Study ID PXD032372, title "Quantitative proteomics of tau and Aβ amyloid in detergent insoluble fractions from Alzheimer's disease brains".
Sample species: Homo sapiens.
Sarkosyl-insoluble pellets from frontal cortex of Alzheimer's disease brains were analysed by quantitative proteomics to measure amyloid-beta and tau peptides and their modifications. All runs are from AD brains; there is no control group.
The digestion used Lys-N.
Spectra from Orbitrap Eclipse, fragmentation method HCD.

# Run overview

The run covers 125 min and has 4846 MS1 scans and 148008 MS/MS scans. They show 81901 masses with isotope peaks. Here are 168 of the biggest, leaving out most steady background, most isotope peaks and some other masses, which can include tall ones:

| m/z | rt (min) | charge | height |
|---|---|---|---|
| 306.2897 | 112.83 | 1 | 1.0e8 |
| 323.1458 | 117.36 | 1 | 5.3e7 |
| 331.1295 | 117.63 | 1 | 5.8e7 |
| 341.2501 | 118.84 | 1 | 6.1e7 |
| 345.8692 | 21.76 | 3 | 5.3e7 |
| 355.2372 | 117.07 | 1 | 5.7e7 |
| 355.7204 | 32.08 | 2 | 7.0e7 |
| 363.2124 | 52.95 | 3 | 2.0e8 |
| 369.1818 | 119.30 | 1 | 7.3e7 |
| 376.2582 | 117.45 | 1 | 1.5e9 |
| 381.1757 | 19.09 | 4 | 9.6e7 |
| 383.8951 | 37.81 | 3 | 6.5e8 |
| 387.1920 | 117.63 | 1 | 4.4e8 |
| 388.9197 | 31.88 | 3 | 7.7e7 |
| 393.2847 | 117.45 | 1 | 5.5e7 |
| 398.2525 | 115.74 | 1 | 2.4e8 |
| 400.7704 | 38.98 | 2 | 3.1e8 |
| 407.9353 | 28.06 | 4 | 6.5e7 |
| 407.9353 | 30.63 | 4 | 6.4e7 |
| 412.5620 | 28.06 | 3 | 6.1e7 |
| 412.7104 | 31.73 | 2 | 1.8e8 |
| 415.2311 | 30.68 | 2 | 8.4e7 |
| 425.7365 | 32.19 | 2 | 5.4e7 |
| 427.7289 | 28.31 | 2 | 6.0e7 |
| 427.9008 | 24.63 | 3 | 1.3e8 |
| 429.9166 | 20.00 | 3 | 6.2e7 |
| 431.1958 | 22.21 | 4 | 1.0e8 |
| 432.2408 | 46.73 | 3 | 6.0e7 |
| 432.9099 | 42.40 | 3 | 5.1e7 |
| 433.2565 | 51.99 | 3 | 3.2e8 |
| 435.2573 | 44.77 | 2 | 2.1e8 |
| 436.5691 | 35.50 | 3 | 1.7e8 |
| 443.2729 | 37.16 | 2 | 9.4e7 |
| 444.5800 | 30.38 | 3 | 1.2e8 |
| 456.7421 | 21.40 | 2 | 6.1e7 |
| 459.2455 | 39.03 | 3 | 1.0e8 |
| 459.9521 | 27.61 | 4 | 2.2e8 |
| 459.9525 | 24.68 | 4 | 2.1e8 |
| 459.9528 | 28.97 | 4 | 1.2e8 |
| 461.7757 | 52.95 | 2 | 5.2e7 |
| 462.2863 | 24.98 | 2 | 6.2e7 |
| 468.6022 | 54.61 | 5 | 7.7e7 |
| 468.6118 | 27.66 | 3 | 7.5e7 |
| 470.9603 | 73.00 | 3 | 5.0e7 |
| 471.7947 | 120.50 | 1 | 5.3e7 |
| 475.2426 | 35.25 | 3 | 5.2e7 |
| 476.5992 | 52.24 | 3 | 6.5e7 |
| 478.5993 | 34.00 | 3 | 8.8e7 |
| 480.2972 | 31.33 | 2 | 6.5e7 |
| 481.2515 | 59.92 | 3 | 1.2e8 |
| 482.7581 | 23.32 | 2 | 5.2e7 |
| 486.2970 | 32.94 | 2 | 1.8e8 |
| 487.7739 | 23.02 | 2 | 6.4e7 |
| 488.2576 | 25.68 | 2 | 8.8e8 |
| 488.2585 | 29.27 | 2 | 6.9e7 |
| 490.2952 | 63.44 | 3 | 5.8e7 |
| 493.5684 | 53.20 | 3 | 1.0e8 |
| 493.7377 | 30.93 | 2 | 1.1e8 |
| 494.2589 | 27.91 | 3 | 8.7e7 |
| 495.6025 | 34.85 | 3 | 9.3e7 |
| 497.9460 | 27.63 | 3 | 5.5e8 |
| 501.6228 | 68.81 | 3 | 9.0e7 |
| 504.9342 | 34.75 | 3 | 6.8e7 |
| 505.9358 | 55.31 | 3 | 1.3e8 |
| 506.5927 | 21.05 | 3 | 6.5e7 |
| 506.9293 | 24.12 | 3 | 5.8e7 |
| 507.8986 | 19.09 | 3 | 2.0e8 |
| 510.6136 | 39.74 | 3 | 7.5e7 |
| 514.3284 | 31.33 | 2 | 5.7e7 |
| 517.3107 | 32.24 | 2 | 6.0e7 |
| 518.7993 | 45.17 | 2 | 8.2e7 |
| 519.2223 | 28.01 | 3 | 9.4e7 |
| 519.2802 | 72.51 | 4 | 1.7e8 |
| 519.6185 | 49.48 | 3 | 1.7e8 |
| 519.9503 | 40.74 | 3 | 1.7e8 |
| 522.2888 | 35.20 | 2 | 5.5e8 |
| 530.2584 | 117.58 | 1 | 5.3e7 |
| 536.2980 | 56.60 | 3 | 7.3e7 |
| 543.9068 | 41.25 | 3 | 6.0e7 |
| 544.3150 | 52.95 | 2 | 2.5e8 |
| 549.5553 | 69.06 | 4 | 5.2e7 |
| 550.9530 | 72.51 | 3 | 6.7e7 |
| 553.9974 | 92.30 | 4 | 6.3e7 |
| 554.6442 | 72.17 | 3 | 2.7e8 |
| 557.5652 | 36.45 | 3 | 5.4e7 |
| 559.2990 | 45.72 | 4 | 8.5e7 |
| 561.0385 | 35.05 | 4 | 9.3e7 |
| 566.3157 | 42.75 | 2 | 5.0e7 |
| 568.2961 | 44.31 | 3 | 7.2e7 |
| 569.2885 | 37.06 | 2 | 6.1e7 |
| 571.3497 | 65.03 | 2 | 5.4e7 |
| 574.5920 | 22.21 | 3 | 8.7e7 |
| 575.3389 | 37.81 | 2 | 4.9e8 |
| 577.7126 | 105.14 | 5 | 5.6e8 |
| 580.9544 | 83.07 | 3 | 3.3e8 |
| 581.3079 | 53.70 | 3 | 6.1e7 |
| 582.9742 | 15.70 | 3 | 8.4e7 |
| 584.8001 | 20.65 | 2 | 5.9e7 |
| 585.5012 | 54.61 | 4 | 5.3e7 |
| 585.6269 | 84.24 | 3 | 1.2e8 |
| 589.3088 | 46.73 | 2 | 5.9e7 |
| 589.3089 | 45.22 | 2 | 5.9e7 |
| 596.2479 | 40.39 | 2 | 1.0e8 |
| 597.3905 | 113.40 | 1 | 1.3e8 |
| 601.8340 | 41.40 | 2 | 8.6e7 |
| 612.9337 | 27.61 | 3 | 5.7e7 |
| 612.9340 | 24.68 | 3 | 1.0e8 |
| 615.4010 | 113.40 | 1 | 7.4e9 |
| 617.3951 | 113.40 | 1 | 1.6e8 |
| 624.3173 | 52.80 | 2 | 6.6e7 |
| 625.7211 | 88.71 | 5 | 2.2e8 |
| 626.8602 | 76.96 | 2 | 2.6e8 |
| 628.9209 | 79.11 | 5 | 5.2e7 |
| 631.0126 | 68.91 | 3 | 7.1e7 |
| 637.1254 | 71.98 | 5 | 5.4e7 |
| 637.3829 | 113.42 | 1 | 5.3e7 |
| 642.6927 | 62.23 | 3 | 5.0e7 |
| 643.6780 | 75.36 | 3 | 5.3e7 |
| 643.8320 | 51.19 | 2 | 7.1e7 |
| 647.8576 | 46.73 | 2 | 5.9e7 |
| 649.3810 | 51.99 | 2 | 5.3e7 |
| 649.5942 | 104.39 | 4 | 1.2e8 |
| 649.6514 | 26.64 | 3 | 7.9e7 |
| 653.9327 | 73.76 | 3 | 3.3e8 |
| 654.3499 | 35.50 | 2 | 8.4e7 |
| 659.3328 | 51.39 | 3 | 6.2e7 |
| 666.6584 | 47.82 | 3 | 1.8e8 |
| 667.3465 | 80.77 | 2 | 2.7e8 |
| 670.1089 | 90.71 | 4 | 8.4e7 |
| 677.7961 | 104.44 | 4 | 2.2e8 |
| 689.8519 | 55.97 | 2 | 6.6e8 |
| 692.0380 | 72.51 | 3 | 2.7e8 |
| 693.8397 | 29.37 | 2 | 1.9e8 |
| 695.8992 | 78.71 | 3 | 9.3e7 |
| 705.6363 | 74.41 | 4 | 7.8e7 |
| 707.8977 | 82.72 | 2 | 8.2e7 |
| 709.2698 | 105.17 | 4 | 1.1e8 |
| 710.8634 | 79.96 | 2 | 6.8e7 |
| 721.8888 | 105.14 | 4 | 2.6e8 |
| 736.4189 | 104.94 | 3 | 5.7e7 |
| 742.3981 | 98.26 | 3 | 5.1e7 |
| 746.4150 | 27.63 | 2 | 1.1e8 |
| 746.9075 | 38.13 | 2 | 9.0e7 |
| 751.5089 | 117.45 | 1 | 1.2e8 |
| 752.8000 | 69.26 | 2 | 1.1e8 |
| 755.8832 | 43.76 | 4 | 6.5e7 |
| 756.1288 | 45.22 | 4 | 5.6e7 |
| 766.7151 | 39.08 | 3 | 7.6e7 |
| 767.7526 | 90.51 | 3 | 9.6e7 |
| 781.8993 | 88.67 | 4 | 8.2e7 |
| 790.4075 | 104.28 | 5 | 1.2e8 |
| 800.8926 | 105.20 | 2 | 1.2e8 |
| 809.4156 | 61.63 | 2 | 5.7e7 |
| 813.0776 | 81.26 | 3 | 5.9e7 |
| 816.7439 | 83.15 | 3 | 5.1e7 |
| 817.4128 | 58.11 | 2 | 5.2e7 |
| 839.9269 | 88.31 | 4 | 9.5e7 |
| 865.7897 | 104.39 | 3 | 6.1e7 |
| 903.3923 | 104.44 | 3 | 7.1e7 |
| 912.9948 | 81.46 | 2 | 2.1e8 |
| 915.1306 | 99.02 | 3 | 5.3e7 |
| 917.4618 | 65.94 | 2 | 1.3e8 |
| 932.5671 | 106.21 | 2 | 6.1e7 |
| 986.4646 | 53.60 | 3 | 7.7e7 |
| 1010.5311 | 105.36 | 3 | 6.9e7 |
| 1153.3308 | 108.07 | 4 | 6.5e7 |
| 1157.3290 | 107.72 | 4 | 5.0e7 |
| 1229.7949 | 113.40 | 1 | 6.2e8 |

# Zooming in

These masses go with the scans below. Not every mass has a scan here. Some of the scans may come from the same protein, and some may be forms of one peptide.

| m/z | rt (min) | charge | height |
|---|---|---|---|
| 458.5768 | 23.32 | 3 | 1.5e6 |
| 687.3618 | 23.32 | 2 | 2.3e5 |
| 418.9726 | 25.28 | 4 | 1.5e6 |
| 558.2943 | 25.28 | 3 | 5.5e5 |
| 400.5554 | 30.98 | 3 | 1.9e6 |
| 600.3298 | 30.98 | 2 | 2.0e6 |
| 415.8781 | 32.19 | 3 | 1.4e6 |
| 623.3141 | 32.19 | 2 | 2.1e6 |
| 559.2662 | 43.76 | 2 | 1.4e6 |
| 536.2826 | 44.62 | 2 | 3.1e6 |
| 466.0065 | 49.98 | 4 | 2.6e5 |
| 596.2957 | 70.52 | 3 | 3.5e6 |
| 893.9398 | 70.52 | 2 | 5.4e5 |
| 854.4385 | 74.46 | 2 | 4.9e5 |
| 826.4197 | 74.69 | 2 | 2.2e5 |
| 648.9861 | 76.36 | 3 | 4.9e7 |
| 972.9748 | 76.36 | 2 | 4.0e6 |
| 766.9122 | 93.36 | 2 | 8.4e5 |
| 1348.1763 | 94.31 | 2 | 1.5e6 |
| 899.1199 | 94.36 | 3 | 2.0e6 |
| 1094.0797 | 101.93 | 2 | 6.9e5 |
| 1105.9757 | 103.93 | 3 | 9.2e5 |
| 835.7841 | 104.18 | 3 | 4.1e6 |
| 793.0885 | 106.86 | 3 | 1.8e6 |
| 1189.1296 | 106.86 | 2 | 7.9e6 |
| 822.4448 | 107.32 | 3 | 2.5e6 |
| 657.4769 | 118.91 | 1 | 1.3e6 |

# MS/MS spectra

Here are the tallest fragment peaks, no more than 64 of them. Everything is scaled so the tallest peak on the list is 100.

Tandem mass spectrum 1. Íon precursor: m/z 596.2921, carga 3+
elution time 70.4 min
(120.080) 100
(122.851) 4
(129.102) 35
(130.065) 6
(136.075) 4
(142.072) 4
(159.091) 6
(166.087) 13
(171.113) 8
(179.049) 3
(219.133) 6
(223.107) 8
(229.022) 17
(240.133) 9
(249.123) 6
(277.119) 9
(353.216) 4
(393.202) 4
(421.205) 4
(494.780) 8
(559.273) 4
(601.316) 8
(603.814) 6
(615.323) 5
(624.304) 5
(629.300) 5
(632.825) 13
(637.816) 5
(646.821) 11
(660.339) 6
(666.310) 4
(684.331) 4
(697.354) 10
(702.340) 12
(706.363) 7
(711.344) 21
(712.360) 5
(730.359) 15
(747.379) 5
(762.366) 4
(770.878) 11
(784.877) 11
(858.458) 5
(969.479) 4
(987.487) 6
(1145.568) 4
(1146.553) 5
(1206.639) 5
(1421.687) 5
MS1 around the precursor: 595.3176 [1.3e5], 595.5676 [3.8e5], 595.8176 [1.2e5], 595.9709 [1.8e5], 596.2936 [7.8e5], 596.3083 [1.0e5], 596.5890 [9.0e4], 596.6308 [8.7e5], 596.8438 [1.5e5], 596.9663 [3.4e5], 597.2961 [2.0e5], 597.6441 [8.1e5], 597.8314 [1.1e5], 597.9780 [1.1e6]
Matched peaks: imm. F = 120.08, y2 = 219.13, b2-H2O = 240.13, int FE-CO = 249.12, int FE = 277.12, b3-H2O = 353.22, b5 = 601.32, y5-H2O = 624.30, b11-H2O++ = 637.82, b11++ = 646.82, b12-H2O++ = 702.34, b12++ = 711.34, b6-H2O = 712.36, b6 = 730.36, b13++ = 784.88, b7 = 858.46, b8-H2O = 969.48, b8 = 987.49, b10 = 1145.57, b12 = 1421.69
Call: KELTEEKESAFEFLS
Match probability: 0.90
Protein: Malate dehydrogenase, cytoplasmic (MDH1, P40925)

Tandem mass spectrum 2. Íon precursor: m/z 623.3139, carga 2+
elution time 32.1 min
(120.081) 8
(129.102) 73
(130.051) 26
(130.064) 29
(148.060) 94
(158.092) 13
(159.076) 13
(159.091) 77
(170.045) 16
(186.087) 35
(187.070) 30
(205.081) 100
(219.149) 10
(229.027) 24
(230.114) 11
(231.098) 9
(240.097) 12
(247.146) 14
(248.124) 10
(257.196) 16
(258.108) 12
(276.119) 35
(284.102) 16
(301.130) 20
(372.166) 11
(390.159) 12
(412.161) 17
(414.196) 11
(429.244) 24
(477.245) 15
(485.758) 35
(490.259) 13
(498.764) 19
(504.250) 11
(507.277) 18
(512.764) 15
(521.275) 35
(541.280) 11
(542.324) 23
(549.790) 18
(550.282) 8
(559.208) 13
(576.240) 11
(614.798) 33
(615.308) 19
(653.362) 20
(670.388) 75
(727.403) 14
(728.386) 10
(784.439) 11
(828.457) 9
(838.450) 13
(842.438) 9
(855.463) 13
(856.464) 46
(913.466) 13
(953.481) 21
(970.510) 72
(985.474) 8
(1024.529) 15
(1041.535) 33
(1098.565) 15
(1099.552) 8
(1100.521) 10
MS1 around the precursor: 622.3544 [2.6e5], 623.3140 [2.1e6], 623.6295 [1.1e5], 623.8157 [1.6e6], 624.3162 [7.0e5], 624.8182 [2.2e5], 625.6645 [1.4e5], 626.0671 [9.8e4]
Matched peaks: y1-H2O = 130.05, y1 = 148.06, int NA-CO = 158.09, imm. W = 159.09, int NA = 186.09, y2-H2O = 187.07, y2 = 205.08, b2 = 257.20, y3-H2O = 258.11, y3 = 276.12, int WN = 301.13, int WNA = 372.17, y4 = 390.16, int GDLQ = 414.20, b4 = 429.24, b8-NH3++ = 477.25, b8++ = 485.76, b9-NH3++ = 512.76, b9++ = 521.28, b5 = 542.32, b10++ = 549.79, y5-NH3 = 559.21, y5 = 576.24, precursor-NH3++ = 614.80, b6-NH3 = 653.36, b6 = 670.39, b7-H2O = 838.45, b7 = 856.46, b8-NH3 = 953.48, b8 = 970.51, b9 = 1041.54, b10 = 1098.57
Call: KKGDLQWNAGE
Match probability: 0.99
Protein: Clathrin coat assembly protein AP180 (SNAP91, O60641)

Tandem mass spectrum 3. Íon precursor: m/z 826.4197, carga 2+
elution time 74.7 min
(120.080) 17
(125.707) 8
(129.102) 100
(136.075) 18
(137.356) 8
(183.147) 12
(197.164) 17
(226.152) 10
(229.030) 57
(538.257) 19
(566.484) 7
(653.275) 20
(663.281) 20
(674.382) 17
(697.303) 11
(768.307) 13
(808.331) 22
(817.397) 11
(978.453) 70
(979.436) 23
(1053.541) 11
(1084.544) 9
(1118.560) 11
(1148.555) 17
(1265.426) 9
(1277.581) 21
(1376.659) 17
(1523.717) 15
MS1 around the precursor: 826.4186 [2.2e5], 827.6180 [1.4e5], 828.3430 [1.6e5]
Matched peaks: imm. F = 120.08, y4 = 538.26, y5 = 653.28, b6 = 674.38, y6 = 768.31, precursor-H2O++ = 817.40, y8 = 978.45, y10 = 1148.56, y11 = 1277.58, y12 = 1376.66, y13 = 1523.72
Call: KFVEGLPIN[Deamidated]DFSRE
Match probability: 0.99
Protein: Malate dehydrogenase, cytoplasmic (MDH1, P40925)

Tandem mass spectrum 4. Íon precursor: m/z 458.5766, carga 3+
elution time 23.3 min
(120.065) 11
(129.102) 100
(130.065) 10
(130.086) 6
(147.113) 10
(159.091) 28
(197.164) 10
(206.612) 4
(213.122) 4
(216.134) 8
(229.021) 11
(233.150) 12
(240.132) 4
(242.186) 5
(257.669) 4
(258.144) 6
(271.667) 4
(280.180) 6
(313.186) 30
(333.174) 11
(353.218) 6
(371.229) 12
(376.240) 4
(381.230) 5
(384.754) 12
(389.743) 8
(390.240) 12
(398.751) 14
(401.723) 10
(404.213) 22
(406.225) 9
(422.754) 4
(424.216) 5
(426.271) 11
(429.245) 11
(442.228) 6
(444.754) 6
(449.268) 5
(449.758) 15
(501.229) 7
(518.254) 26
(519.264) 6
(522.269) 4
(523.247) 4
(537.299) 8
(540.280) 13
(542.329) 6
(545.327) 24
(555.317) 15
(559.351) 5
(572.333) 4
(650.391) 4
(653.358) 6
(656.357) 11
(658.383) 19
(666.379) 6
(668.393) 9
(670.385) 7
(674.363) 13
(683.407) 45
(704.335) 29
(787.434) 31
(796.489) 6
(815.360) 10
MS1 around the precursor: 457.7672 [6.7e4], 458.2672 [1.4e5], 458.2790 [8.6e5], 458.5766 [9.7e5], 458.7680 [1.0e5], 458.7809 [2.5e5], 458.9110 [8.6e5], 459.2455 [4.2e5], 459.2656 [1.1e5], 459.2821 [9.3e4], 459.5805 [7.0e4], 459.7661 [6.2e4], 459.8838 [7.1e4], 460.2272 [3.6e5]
Against scan 2, the neutral mass is about 128.09 Da heavier. The peaks in common include that scan's b4, b5 and b6. Moved by the same mass: that scan's y2 to 333.17 (y3 here), y3 to 404.21 (y4 here), y4 to 518.25 (y5 here), y5 to 704.34 (y6 here).
Matched peaks: b2++ = 129.10, y1-NH3 = 130.09, y1 = 147.11, imm. W = 159.09, b4-NH3++ = 206.61, y2-H2O = 258.14, b5++ = 271.67, y3 = 333.17, y4 = 404.21, b4 = 429.25, y5-NH3 = 501.23, y5 = 518.25, b5 = 542.33, b6-NH3 = 653.36, b6 = 670.39, y6 = 704.34, y7-NH3 = 815.36
Call: KKGDLQWNAGEK
Match probability: 0.99
Protein: Clathrin coat assembly protein AP180 (SNAP91, O60641)
Probable second peptide in the scan: KLEPSKIT, 2+, precursor 458.28. Ions: y1 = 120.07, y2 = 233.15, b2 = 242.19, b3 = 371.23, y5 = 545.33, b6 = 683.41, b7 = 796.49

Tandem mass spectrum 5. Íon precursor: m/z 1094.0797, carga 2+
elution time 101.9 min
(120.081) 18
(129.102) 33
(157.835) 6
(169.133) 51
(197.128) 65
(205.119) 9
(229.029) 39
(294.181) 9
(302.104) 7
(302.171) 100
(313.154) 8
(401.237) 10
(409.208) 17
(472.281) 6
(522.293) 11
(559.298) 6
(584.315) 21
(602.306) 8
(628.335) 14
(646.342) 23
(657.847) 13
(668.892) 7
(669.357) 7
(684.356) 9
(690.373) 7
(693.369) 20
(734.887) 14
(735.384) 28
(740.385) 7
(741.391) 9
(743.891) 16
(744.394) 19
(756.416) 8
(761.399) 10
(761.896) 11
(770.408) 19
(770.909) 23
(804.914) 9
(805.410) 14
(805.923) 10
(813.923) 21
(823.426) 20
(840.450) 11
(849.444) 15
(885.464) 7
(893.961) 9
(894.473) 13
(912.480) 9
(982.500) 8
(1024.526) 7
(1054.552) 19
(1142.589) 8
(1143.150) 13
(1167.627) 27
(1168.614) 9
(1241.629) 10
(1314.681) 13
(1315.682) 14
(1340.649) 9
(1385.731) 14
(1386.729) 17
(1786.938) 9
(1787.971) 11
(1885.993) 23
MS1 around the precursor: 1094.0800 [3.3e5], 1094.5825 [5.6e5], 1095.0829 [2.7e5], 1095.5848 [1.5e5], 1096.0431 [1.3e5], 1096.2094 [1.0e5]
Matched peaks: imm. F = 120.08, int PV-CO = 169.13, int PV = 197.13, y2 = 205.12, int PPV = 294.18, y3 = 302.17, y4 = 401.24, int PPVD = 409.21, y5 = 472.28, int PPVDL = 522.29, b5 = 559.30, b11++ = 584.32, b6-H2O = 628.34, b6 = 646.34, b12++ = 657.85, int PPVDLF = 669.36, b13-H2O++ = 684.36, b13++ = 693.37, b14-H2O++ = 734.89, b14-NH3++ = 735.38, b14++ = 743.89, b14++ M+1 = 744.39, b15-H2O++ = 770.41, b15-NH3++ = 770.91, b16-H2O++ = 813.92, b8-NH3 = 823.43, b8 = 840.45, b17-H2O++ = 849.44, b18-NH3++ = 885.46, b18++ = 893.96, b10 = 1054.55, b11 = 1167.63, b12 = 1314.68, b12 M+1 = 1315.68, b13 = 1385.73, b13 M+1 = 1386.73, b18 = 1786.94, b19 = 1885.99
Call: KTIDTSPPVDLFATASAAVPVS
Match probability: 0.99
Protein: Clathrin coat assembly protein AP180 (SNAP91, O60641)

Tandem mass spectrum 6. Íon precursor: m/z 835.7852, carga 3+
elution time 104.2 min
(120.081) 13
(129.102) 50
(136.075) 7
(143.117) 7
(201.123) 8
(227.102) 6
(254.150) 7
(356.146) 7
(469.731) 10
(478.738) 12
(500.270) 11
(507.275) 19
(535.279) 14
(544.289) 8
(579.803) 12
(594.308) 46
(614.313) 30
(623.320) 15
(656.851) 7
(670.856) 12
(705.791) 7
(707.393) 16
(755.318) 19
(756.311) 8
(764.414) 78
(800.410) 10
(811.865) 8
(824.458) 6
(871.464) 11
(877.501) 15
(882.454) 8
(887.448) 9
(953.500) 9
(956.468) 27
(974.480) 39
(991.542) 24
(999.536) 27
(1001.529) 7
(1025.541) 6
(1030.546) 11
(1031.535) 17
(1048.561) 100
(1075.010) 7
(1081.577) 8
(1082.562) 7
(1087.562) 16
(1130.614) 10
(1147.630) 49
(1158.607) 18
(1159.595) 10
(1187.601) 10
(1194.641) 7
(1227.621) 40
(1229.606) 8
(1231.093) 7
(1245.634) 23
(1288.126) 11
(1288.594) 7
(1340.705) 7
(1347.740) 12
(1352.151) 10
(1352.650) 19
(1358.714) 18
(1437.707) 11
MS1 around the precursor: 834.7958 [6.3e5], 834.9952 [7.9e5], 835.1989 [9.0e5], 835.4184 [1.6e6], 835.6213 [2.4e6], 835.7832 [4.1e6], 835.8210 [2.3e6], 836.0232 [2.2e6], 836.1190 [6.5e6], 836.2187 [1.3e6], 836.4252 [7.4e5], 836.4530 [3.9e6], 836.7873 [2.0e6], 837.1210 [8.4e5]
Matched peaks: y1-H2O = 129.10, int SL = 201.12, b10-H2O++ = 478.74, y5 = 507.28, b11-H2O++ = 535.28, b11++ = 544.29, b12++ = 579.80, y6 = 594.31, b13-H2O++ = 614.31, b13++ = 623.32, b14-H2O++ = 670.86, y7 = 707.39, y8 = 764.41, b8 = 800.41, b18++ = 871.46, y9 = 877.50, b9 = 887.45, b10-H2O = 956.47, b10 = 974.48, y10 = 991.54, y11-H2O = 1030.55, y11-NH3 = 1031.54, y11 = 1048.56, b11 = 1087.56, y12-NH3 = 1130.61, y12 = 1147.63, b12 = 1158.61, b13-H2O = 1227.62, b13 = 1245.63, b14-H2O = 1340.71, y14 = 1347.74, b14 = 1358.71
Call: KALGSDLDSSLASLVGNLGISGTTTK
Match probability: 0.99
Protein: Clathrin coat assembly protein AP180 (SNAP91, O60641)

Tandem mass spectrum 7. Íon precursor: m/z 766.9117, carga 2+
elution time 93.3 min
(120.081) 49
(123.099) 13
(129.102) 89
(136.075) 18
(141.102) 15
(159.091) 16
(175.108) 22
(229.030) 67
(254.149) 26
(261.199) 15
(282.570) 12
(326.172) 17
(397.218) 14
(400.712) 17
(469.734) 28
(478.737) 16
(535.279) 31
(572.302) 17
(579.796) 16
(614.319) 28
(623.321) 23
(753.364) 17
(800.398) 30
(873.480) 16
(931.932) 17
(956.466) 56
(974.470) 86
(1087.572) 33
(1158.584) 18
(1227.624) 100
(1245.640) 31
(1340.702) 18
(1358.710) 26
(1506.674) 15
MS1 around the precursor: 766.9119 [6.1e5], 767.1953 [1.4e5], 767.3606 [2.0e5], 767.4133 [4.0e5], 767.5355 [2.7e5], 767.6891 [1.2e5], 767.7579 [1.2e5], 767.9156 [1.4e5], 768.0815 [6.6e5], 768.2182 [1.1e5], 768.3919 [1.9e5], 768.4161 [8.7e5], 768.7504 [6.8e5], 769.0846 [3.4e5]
Against scan 6, this peptide measures about 972.52 Da lighter. Shared peaks include that scan's b10, b11, b12, b12++, b13, b13++ and b14. Shifted by that mass: that scan's y12 to 175.11 (y2 here).
Matched peaks: y2 = 175.11, b8++ = 400.71, b10-H2O++ = 478.74, b11-H2O++ = 535.28, b6 = 572.30, b12++ = 579.80, b13-H2O++ = 614.32, b13++ = 623.32, b10-H2O = 956.47, b10 = 974.47, b11 = 1087.57, b12 = 1158.58, b13-H2O = 1227.62, b13 = 1245.64, b14-H2O = 1340.70, b14 = 1358.71
Call: KALGSDLDSSLASLVG
Match probability: 0.90
Protein: Clathrin coat assembly protein AP180 (SNAP91, O60641)

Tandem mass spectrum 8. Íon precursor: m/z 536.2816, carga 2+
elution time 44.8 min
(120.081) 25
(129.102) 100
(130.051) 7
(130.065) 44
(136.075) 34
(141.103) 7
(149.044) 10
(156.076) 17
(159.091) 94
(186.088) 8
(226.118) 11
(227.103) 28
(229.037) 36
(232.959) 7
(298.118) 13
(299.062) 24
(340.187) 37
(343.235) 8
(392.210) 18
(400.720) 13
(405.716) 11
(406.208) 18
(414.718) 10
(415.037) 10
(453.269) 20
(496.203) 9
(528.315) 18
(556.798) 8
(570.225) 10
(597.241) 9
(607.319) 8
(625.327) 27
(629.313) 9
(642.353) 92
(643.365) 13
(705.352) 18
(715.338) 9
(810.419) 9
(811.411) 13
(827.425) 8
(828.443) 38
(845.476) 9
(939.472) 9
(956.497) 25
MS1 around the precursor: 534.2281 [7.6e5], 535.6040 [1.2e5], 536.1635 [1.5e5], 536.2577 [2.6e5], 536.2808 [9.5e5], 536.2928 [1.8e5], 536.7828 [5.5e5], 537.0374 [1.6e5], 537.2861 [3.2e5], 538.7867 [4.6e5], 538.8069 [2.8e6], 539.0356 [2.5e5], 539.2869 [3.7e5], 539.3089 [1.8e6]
Matched peaks: imm. W = 159.09, int AN = 186.09, y2-H2O = 226.12, y2-NH3 = 227.10, b3 = 343.24, b8-H2O++ = 405.72, b8-NH3++ = 406.21, b8++ = 414.72, b6 = 528.32, b7-NH3 = 625.33, b7 = 642.35, b8-H2O = 810.42, b8-NH3 = 811.41, b8 = 828.44, b9-NH3 = 939.47, b9 = 956.50
Call: KLTGGANWQP
Match probability: 0.99
Protein: Clathrin coat assembly protein AP180 (SNAP91, O60641)

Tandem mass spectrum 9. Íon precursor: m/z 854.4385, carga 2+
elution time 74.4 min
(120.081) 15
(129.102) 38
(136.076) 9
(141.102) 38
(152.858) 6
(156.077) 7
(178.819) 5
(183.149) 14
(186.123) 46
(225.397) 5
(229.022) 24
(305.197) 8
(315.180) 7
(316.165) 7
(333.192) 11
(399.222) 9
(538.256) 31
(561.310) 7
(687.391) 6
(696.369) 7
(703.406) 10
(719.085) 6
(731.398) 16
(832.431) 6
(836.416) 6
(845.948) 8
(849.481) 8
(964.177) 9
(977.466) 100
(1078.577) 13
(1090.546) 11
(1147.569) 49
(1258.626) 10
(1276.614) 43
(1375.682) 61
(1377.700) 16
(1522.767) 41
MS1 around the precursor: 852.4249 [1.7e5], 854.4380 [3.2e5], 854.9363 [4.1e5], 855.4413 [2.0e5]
Matched peaks: imm. F = 120.08, b1 = 186.12, a2 = 305.20, b2-H2O = 315.18, b2-NH3 = 316.17, b2 = 333.19, int VEGL = 399.22, y4 = 538.26, b6 = 731.40, y8 = 977.47, y9 = 1090.55, y10 = 1147.57, y11 = 1276.61, y12 = 1375.68, y13 = 1522.77
Call: [Carbamidomethyl]-KFVEGLPINDFSRE
Match probability: 0.70
Also possible: K[Carbamidomethyl]FVEGLPINDFSRE 0.15
Protein: Malate dehydrogenase, cytoplasmic (MDH1, P40925)

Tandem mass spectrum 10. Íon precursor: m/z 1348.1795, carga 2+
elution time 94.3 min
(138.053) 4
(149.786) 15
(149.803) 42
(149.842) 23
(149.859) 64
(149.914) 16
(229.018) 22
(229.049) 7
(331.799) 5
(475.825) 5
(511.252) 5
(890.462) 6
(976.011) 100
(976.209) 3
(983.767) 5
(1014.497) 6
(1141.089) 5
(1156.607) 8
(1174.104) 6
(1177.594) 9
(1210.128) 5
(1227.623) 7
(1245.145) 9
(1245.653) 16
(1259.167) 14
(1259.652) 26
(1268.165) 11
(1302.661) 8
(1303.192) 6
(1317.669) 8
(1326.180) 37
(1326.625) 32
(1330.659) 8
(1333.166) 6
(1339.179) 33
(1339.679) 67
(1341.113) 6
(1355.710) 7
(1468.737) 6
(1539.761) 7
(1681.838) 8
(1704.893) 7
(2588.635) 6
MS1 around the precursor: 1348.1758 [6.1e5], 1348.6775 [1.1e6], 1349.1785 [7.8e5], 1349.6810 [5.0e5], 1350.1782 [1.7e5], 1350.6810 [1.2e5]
Matched peaks: b5-H2O = 511.25, y9 = 890.46, y19++ = 976.01, b11 = 1156.61, b23++ = 1174.10, y12 = 1177.59, b12 = 1227.62, b25++ = 1259.17, precursor-H2O++ = 1339.18, precursor-NH3++ = 1339.68, b13 = 1355.71, y14 = 1468.74, y15 = 1539.76, y17 = 1681.84
Call: [Acetyl]-SGQTLTDRIAAAQYSVTGSAVARAVC[Carbamidomethyl]
Match probability: 0.90
Protein: Clathrin coat assembly protein AP180 (SNAP91, O60641)

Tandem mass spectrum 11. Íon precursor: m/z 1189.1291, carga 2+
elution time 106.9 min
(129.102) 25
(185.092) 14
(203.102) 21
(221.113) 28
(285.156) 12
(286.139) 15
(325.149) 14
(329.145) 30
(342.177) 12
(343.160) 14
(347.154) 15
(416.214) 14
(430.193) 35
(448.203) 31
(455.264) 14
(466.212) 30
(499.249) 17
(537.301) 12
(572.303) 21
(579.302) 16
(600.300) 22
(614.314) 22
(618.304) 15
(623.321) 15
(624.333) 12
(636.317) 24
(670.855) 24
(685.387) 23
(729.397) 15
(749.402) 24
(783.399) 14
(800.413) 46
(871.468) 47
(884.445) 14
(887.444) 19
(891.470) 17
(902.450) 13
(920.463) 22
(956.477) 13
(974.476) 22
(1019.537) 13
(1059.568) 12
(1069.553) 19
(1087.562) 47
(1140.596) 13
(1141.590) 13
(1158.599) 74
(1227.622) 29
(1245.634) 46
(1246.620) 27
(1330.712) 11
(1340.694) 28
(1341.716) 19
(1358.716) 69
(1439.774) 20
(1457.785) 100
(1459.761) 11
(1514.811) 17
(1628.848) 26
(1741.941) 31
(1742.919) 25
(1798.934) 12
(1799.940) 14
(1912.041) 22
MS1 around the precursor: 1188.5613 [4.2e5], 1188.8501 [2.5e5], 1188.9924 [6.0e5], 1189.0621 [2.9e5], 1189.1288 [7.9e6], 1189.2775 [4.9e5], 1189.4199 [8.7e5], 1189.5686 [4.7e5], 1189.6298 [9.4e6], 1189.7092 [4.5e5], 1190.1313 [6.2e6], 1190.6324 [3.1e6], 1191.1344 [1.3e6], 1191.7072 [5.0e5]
Relative to scan 6, this peptide measures about 128.09 Da lighter. Shared peaks include that scan's b9, b10, b11, b12, b13, b13++, b14 and b18++. Moved by the same mass: scan 6's y6 to 466.21 (y5 here), y7 to 579.30 (y6 here), y8 to 636.32 (y7 here), y9 to 749.40 (y8 here), y11 to 920.46 (y10 here).
Matched peaks: y2-H2O = 203.10, y2 = 221.11, int GNL = 285.16, int GNLG = 342.18, int SGTT = 347.15, y5-H2O = 448.20, y5 = 466.21, b6 = 572.30, y6 = 579.30, b13-H2O++ = 614.31, y7-H2O = 618.30, b13++ = 623.32, y7 = 636.32, b14-H2O++ = 670.86, b7 = 685.39, b15++ = 729.40, y8 = 749.40, b8 = 800.41, b18++ = 871.47, b9 = 887.44, b19-NH3++ = 891.47, y10-H2O = 902.45, y10 = 920.46, b10-H2O = 956.48, b10 = 974.48, y11 = 1019.54, a11 = 1059.57, b11-H2O = 1069.55, b11 = 1087.56, b12-H2O = 1140.60, b12-H2O M+1 = 1141.59, b12 = 1158.60, b13-H2O = 1227.62, b13 = 1245.63, a14 = 1330.71, b14-H2O = 1340.69, b14 = 1358.72, b15-H2O = 1439.77, b15 = 1457.79, b16 = 1514.81, b17 = 1628.85, b18 = 1741.94, b19 = 1798.93, b19 M+1 = 1799.94, b20 = 1912.04
Call: KALGSDLDSSLASLVGNLGISGTTT
Match probability: 0.99
Protein: Clathrin coat assembly protein AP180 (SNAP91, O60641)

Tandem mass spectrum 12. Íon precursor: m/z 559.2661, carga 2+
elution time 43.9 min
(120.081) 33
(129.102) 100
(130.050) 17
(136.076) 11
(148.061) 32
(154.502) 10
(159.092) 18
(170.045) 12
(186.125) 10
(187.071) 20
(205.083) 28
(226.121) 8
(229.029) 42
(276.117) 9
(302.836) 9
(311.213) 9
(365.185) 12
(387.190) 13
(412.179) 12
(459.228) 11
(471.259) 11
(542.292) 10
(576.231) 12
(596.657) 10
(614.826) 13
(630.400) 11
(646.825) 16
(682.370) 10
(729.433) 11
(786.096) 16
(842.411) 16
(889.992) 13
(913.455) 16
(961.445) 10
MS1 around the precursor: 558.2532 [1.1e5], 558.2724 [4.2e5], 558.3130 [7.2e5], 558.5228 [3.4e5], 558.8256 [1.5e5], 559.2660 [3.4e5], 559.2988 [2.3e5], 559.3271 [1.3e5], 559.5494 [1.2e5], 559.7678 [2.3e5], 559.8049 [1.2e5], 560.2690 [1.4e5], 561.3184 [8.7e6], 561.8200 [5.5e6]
Relative to scan 2, this peptide measures about 128.10 Da lighter. The peaks in common include that scan's y1, y2, y3 and y5. Moved by the same mass: that scan's b6 to 542.29 (b5 here), b8 to 842.41 (b7 here), b9 to 913.46 (b8 here).
Matched peaks: y1-H2O = 130.05, y1 = 148.06, imm. W = 159.09, b2 = 186.13, y2-H2O = 187.07, y2 = 205.08, y3 = 276.12, b5 = 542.29, y5 = 576.23, b7 = 842.41, b8 = 913.46
Call: KGDLQWNAGE
Match probability: 0.99
Protein: Clathrin coat assembly protein AP180 (SNAP91, O60641)

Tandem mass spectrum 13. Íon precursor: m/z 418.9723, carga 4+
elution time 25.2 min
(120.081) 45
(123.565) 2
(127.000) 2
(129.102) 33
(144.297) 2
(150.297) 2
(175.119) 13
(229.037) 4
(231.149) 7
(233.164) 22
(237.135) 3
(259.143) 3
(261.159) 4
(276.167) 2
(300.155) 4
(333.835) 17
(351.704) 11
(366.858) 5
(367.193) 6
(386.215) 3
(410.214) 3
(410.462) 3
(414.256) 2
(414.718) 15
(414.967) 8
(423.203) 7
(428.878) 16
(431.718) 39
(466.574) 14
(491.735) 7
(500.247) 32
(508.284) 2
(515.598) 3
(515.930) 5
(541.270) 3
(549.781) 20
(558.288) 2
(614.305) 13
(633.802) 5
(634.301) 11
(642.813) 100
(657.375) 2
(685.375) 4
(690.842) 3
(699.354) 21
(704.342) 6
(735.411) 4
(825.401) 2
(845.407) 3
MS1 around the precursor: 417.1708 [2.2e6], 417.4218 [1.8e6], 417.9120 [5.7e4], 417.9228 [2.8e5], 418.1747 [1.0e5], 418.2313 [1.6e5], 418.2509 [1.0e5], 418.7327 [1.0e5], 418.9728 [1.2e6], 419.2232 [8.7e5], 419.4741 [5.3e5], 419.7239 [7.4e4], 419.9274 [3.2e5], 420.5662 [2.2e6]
Matched peaks: imm. F = 120.08, y1 = 175.12, int FL-CO = 233.16, int VH = 237.14, b2-NH3 = 259.14, int FL = 261.16, b2 = 276.17, int LGE = 300.16, y8+++ = 333.84, y6++ = 351.70, y9+++ = 366.86, y9+++ M+1 = 367.19, precursor-NH3++++ = 414.72, precursor-NH3++++ M+1 = 414.97, y7-NH3++ = 423.20, y11+++ = 428.88, y7++ = 431.72, y12+++ = 466.57, y8-NH3++ = 491.74, y8++ = 500.25, y13+++ = 515.60, y13+++ M+1 = 515.93, y9-NH3++ = 541.27, y9++ = 549.78, b5-NH3 = 558.29, y10++ = 614.31, y11-H2O++ = 633.80, y11-NH3++ = 634.30, y11++ = 642.81, y6-NH3 = 685.38, y12-NH3++ = 690.84, y12++ = 699.35, y7-NH3 = 845.41
Call: KFLGEVHC[Carbamidomethyl]GTNVRR
Match probability: 0.99
Protein: Protein-arginine deiminase type-2 (PADI2, Q9Y2J8)

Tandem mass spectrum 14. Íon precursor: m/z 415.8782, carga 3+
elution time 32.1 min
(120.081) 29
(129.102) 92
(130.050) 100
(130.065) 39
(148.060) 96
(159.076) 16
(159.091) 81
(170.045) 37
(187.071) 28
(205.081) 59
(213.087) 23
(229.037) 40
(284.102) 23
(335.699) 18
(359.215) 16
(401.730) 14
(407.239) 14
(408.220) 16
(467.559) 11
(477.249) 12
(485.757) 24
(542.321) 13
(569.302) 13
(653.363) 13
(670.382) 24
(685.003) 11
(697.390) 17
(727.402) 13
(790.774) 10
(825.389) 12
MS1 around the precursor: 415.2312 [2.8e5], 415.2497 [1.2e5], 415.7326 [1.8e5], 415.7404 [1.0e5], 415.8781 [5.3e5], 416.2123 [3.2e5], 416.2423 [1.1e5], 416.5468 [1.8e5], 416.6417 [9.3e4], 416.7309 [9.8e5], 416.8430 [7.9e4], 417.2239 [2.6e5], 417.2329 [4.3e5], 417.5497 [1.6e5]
The same neutral mass as scan 2, in a different charge state and at about the same time. Recurring here: that scan's b5, b6, b8++, y1 and y2.
Matched peaks: b2++ = 129.10, y1-H2O = 130.05, y1 = 148.06, imm. W = 159.09, y2-H2O = 187.07, y2 = 205.08, b6++ = 335.70, b8-NH3++ = 477.25, b8++ = 485.76, b5 = 542.32, b6-NH3 = 653.36, b6 = 670.38
Call: KKGDLQWNAGE
Match probability: 0.99
Protein: Clathrin coat assembly protein AP180 (SNAP91, O60641)

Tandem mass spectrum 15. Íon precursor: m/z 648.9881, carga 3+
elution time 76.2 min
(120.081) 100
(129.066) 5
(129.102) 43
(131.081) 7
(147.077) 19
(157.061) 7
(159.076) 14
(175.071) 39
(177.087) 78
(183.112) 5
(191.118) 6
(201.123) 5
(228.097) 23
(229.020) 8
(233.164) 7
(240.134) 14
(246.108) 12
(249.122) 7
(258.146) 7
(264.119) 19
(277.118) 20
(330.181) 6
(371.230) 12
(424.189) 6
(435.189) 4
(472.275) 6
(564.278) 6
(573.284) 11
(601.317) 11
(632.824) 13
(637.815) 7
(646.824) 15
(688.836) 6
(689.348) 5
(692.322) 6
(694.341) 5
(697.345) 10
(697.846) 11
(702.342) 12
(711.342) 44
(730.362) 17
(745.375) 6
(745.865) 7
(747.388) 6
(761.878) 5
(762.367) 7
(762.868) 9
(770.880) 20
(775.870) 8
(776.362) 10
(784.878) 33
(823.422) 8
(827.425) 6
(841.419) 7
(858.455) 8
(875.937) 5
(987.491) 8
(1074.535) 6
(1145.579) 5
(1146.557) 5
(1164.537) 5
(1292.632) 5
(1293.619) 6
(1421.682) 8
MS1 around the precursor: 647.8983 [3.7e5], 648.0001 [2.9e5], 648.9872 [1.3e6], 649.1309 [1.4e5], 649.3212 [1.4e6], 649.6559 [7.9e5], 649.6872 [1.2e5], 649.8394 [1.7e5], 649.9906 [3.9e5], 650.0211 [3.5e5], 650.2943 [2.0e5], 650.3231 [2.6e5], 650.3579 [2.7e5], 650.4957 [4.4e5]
Compared with scan 1, this peptide measures about 158.09 Da heavier. The peaks in common include that scan's b6, b7, b8, b10, b11++, b12, b12++ and b13++.
Matched peaks: imm. F = 120.08, int SS-CO = 147.08, int SS-H2O = 157.06, y2-H2O = 159.08, int SS = 175.07, y2 = 177.09, int LS-H2O = 183.11, int LS = 201.12, b2-H2O = 240.13, y3-H2O = 246.11, int FE-CO = 249.12, b2 = 258.15, y3 = 264.12, int FE = 277.12, b3 = 371.23, int FEF = 424.19, int ESAF = 435.19, b4 = 472.28, b10-H2O++ = 564.28, b10++ = 573.28, b5 = 601.32, b11-H2O++ = 637.82, b11++ = 646.82, b12-H2O++ = 702.34, b12++ = 711.34, b6 = 730.36, b13-H2O++ = 775.87, b13-NH3++ = 776.36, b13++ = 784.88, b14++ = 841.42, b7 = 858.46, b15-H2O++ = 875.94, b8 = 987.49, b9 = 1074.54, b10 = 1145.58, b11 = 1292.63, b12 = 1421.68
Call: KELTEEKESAFEFLSSA
Match probability: 0.99
Protein: Malate dehydrogenase, cytoplasmic (MDH1, P40925)

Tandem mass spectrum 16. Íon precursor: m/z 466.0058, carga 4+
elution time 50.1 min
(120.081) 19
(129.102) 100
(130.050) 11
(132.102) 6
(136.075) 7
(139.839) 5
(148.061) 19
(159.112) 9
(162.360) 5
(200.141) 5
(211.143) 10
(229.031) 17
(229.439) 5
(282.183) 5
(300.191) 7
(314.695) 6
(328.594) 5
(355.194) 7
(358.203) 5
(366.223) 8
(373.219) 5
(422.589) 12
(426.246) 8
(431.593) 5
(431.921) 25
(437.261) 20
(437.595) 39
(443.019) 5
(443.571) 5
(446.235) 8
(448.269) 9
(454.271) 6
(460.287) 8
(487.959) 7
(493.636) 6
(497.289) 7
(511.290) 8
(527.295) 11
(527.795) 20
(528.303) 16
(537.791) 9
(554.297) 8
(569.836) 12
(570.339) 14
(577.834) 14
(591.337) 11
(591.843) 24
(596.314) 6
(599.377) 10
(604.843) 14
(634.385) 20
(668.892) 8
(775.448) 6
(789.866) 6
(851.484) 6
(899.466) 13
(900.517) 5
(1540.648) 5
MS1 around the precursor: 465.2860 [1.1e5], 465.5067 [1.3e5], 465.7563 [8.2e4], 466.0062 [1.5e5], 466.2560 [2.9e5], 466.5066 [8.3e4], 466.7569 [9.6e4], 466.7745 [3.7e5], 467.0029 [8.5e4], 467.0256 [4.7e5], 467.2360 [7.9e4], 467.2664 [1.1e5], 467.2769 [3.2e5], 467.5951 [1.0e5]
Matched peaks: b2++ = 129.10, y1 = 132.10, y5++ = 300.19, y5 = 599.38
Call: KKGADGVM[Oxidation]RTMAPEKLL
Match probability: 0.45
Also possible: KKGADGVMRTM[Oxidation]APEKLL 0.45
Protein: Clathrin coat assembly protein AP180 (SNAP91, O60641)

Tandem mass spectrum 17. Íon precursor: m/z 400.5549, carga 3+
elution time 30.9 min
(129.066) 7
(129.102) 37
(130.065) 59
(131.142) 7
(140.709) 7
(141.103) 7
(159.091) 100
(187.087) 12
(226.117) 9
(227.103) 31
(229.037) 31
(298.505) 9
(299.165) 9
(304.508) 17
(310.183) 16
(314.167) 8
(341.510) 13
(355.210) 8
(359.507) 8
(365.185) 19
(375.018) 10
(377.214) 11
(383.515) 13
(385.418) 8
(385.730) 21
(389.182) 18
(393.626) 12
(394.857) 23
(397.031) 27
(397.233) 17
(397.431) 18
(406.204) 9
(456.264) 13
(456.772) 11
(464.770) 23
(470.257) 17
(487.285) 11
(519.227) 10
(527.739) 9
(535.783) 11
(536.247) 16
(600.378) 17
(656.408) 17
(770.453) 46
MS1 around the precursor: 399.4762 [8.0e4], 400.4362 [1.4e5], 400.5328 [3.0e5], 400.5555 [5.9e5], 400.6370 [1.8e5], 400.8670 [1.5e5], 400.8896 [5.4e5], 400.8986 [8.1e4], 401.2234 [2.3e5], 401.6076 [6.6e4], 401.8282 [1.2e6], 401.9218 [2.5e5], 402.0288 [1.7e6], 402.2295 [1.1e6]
Matched peaks: b2++ = 129.10, imm. W = 159.09, y2-H2O = 226.12, y2-NH3 = 227.10, b8-NH3++ = 377.21, b8++ = 385.73, b9-NH3++ = 470.26, b7 = 656.41, b8 = 770.45
Call: KKLTGGANWQP
Match probability: 0.90
Protein: Clathrin coat assembly protein AP180 (SNAP91, O60641)

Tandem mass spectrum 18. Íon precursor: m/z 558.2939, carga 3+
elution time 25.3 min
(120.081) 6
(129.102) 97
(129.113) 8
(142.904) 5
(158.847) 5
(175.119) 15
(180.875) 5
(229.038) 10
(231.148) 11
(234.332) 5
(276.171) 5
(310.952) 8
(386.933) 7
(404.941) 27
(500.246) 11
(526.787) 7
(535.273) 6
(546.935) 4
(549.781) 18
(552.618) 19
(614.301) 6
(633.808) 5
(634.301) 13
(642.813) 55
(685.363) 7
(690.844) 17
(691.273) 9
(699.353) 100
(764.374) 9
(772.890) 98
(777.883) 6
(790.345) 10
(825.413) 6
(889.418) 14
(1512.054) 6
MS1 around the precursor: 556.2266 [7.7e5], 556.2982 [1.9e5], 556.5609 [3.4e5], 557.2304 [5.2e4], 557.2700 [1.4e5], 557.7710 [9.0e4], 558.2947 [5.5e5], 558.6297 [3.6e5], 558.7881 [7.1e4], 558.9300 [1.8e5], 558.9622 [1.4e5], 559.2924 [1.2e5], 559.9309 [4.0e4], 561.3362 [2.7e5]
The same neutral mass as scan 13, in a different charge state and at about the same time. The peaks in common include scan 13's b2, y1, y8++, y9++, y10++, y11++ and y12++.
Matched peaks: imm. F = 120.08, imm. R = 129.11, y1 = 175.12, b2 = 276.17, y8++ = 500.25, y9++ = 549.78, precursor-NH3+++ = 552.62, y10++ = 614.30, y11-H2O++ = 633.81, y11-NH3++ = 634.30, y11++ = 642.81, y6-NH3 = 685.36, y12-NH3++ = 690.84, y12++ = 699.35, y13-NH3++ = 764.37, y13++ = 772.89
Call: KFLGEVHC[Carbamidomethyl]GTNVRR
Match probability: 0.99
Protein: Protein-arginine deiminase type-2 (PADI2, Q9Y2J8)

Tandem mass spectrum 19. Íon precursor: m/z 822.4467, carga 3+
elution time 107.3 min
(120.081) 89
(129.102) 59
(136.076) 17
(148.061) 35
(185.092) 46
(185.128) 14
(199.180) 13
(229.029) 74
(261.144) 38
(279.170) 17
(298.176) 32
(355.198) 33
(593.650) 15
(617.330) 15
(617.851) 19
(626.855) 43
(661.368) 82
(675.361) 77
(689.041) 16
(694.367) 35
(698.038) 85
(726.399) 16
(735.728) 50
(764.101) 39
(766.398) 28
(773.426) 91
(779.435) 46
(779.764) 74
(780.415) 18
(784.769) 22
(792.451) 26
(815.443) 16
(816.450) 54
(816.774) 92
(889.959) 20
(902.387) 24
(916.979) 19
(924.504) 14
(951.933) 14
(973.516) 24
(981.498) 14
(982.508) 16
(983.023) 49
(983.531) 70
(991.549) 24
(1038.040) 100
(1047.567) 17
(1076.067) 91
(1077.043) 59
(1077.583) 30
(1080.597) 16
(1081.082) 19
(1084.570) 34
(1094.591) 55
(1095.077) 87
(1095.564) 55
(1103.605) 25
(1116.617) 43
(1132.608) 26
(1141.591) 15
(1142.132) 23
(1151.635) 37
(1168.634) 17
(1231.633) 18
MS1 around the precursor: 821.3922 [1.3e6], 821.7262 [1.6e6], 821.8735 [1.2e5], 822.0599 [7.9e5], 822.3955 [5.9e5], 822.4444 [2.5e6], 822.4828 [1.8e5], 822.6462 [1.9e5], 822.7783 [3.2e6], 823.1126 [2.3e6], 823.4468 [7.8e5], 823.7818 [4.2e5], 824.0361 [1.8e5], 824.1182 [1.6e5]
Matched peaks: y1 = 148.06, b2 = 185.09, int AL = 185.13, y2 = 261.14, b3 = 298.18, b4 = 355.20, b11++ = 617.85, b12++ = 675.36, y11++ = 694.37, y13++ = 815.44, precursor-H2O+++ = 816.45, precursor-NH3+++ = 816.77, b15++ = 889.96, b16-NH3++ = 916.98, b17-NH3++ = 973.52, y16-NH3++ = 983.02, y16-NH3++ M+1 = 983.53, y16++ = 991.55, b18-NH3++ = 1038.04, y17-NH3++ = 1047.57, y18-NH3++ = 1076.07, y18++ = 1084.57, b19-NH3++ = 1094.59, y9 = 1116.62, y19-NH3++ = 1132.61, y10 = 1231.63
Call: [Acetyl]-AALGEPVRLERDIC[Carbamidomethyl]RAIELLE
Match probability: 0.99
Protein: Protein lin-7 homolog C (LIN7C, Q9NUP9)

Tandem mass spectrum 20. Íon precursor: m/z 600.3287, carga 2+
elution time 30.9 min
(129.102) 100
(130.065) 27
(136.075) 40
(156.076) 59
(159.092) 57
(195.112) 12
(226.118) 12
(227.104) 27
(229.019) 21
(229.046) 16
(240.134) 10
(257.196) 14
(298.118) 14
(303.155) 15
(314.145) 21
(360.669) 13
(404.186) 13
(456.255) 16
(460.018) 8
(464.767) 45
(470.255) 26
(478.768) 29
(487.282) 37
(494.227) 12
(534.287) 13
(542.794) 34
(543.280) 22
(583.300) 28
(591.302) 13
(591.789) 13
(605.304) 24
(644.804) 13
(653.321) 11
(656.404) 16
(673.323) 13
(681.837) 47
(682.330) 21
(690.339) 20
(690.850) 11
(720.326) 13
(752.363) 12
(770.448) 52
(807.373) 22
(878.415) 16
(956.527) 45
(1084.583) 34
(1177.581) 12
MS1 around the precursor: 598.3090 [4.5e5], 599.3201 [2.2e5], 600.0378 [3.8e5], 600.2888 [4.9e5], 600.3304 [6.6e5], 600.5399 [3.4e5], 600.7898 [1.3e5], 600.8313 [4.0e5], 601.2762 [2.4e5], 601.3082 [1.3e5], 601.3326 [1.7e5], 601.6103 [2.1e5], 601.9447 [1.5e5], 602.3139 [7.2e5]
Compared with scan 8, the neutral mass is about 128.09 Da heavier. Moved by the same mass, divided by the ion's charge: that scan's b6 to 656.40 (b7 here), b7 to 770.45 (b8 here), b8 to 956.53 (b9 here), b8++ to 478.77 (b9++ here), b9 to 1084.58 (b10 here).
Matched peaks: imm. W = 159.09, y2-H2O = 226.12, y2-NH3 = 227.10, b2 = 257.20, b9-NH3++ = 470.26, b9++ = 478.77, b10-NH3++ = 534.29, b10++ = 542.79, b7 = 656.40, b8 = 770.45, b9 = 956.53, b10 = 1084.58
Call: KKLTGGANWQP
Match probability: 0.98
Protein: Clathrin coat assembly protein AP180 (SNAP91, O60641)

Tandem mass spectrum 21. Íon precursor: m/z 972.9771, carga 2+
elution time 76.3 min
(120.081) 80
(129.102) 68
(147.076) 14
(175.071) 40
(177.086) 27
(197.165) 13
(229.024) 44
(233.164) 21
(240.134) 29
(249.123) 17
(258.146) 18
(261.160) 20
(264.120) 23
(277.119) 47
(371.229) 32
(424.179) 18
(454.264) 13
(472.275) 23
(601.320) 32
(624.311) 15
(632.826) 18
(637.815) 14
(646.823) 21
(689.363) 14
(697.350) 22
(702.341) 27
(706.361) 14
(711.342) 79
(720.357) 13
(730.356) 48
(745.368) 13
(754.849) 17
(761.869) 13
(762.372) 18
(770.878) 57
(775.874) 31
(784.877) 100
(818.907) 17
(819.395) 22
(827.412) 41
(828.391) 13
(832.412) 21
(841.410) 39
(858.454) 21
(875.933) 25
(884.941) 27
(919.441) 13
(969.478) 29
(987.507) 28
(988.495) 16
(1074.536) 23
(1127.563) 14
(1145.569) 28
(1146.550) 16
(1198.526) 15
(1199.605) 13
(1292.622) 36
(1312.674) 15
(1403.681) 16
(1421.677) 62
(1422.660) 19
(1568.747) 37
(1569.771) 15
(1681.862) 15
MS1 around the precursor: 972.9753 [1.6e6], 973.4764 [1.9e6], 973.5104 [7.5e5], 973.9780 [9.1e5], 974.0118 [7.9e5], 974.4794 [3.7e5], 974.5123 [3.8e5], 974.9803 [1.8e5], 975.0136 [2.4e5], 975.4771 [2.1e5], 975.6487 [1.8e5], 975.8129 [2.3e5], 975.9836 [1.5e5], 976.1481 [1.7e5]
Same neutral mass as scan 15, at another charge and at about the same time. Recurring here: that scan's b11, b11++, b12, b12++, b13++, b14++, y2 and y3.
Matched peaks: imm. F = 120.08, int SS-CO = 147.08, int SS = 175.07, y2 = 177.09, int FL-CO = 233.16, b2-H2O = 240.13, int FE-CO = 249.12, b2 = 258.15, int FL = 261.16, y3 = 264.12, int FE = 277.12, b3 = 371.23, b4-H2O = 454.26, b4 = 472.28, b5 = 601.32, b11-H2O++ = 637.82, b11++ = 646.82, b12-H2O++ = 702.34, b12++ = 711.34, b6 = 730.36, b13-H2O++ = 775.87, b13++ = 784.88, b14-H2O++ = 832.41, b14++ = 841.41, b7 = 858.45, b15-H2O++ = 875.93, b15++ = 884.94, b16-H2O++ = 919.44, b8-H2O = 969.48, b8 = 987.51, b9 = 1074.54, b10-H2O = 1127.56, b10 = 1145.57, b11 = 1292.62, b12-H2O = 1403.68, b12 = 1421.68, b13 = 1568.75, b14 = 1681.86
Call: KELTEEKESAFEFLSSA
Match probability: 0.99
Protein: Malate dehydrogenase, cytoplasmic (MDH1, P40925)

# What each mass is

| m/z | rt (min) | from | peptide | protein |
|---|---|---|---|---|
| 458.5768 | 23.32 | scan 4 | KKGDLQWNAGEK | SNAP91 |
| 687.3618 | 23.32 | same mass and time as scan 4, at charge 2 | KKGDLQWNAGEK | SNAP91 |
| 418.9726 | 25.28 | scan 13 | KFLGEVHC[Carbamidomethyl]GTNVRR | PADI2 |
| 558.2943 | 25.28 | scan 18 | KFLGEVHC[Carbamidomethyl]GTNVRR | PADI2 |
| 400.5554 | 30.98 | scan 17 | KKLTGGANWQP | SNAP91 |
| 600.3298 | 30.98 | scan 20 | KKLTGGANWQP | SNAP91 |
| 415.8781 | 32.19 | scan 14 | KKGDLQWNAGE | SNAP91 |
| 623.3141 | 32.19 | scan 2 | KKGDLQWNAGE | SNAP91 |
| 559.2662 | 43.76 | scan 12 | KGDLQWNAGE | SNAP91 |
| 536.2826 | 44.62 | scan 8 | KLTGGANWQP | SNAP91 |
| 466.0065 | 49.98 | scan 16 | KKGADGVM[Oxidation]RTMAPEKLL (site uncertain) | SNAP91 |
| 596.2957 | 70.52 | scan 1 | KELTEEKESAFEFLS | MDH1 |
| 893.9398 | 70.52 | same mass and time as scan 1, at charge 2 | KELTEEKESAFEFLS | MDH1 |
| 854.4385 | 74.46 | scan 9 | [Carbamidomethyl]-KFVEGLPINDFSRE (site uncertain) | MDH1 |
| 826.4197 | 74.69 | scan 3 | KFVEGLPIN[Deamidated]DFSRE | MDH1 |
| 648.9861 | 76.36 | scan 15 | KELTEEKESAFEFLSSA | MDH1 |
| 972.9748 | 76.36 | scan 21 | KELTEEKESAFEFLSSA | MDH1 |
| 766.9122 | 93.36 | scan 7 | KALGSDLDSSLASLVG | SNAP91 |
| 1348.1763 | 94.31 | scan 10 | [Acetyl]-SGQTLTDRIAAAQYSVTGSAVARAVC[Carbamidomethyl] | SNAP91 |
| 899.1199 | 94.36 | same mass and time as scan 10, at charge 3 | [Acetyl]-SGQTLTDRIAAAQYSVTGSAVARAVC[Carbamidomethyl] | SNAP91 |
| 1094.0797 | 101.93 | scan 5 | KTIDTSPPVDLFATASAAVPVS | SNAP91 |
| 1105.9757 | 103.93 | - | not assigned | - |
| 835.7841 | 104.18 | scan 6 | KALGSDLDSSLASLVGNLGISGTTTK | SNAP91 |
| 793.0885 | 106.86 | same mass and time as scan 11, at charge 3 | KALGSDLDSSLASLVGNLGISGTTT | SNAP91 |
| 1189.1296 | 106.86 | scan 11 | KALGSDLDSSLASLVGNLGISGTTT | SNAP91 |
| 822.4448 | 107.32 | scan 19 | [Acetyl]-AALGEPVRLERDIC[Carbamidomethyl]RAIELLE | LIN7C |
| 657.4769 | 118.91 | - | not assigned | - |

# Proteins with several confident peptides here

- Scans 1, 3, 9, 15 and 21: 3 peptides of Malate dehydrogenase, cytoplasmic (MDH1, P40925). These scans cover residues 298-311 and 318-334 of its 334 residues.
- Scans 2, 4, 5, 6, 7, 8, 10, 11, 12, 14, 16, 17 and 20: 11 peptides of Clathrin coat assembly protein AP180 (SNAP91, O60641). These scans cover residues 2-27, 149-165, 320-341 and 751-797 of its 907 residues.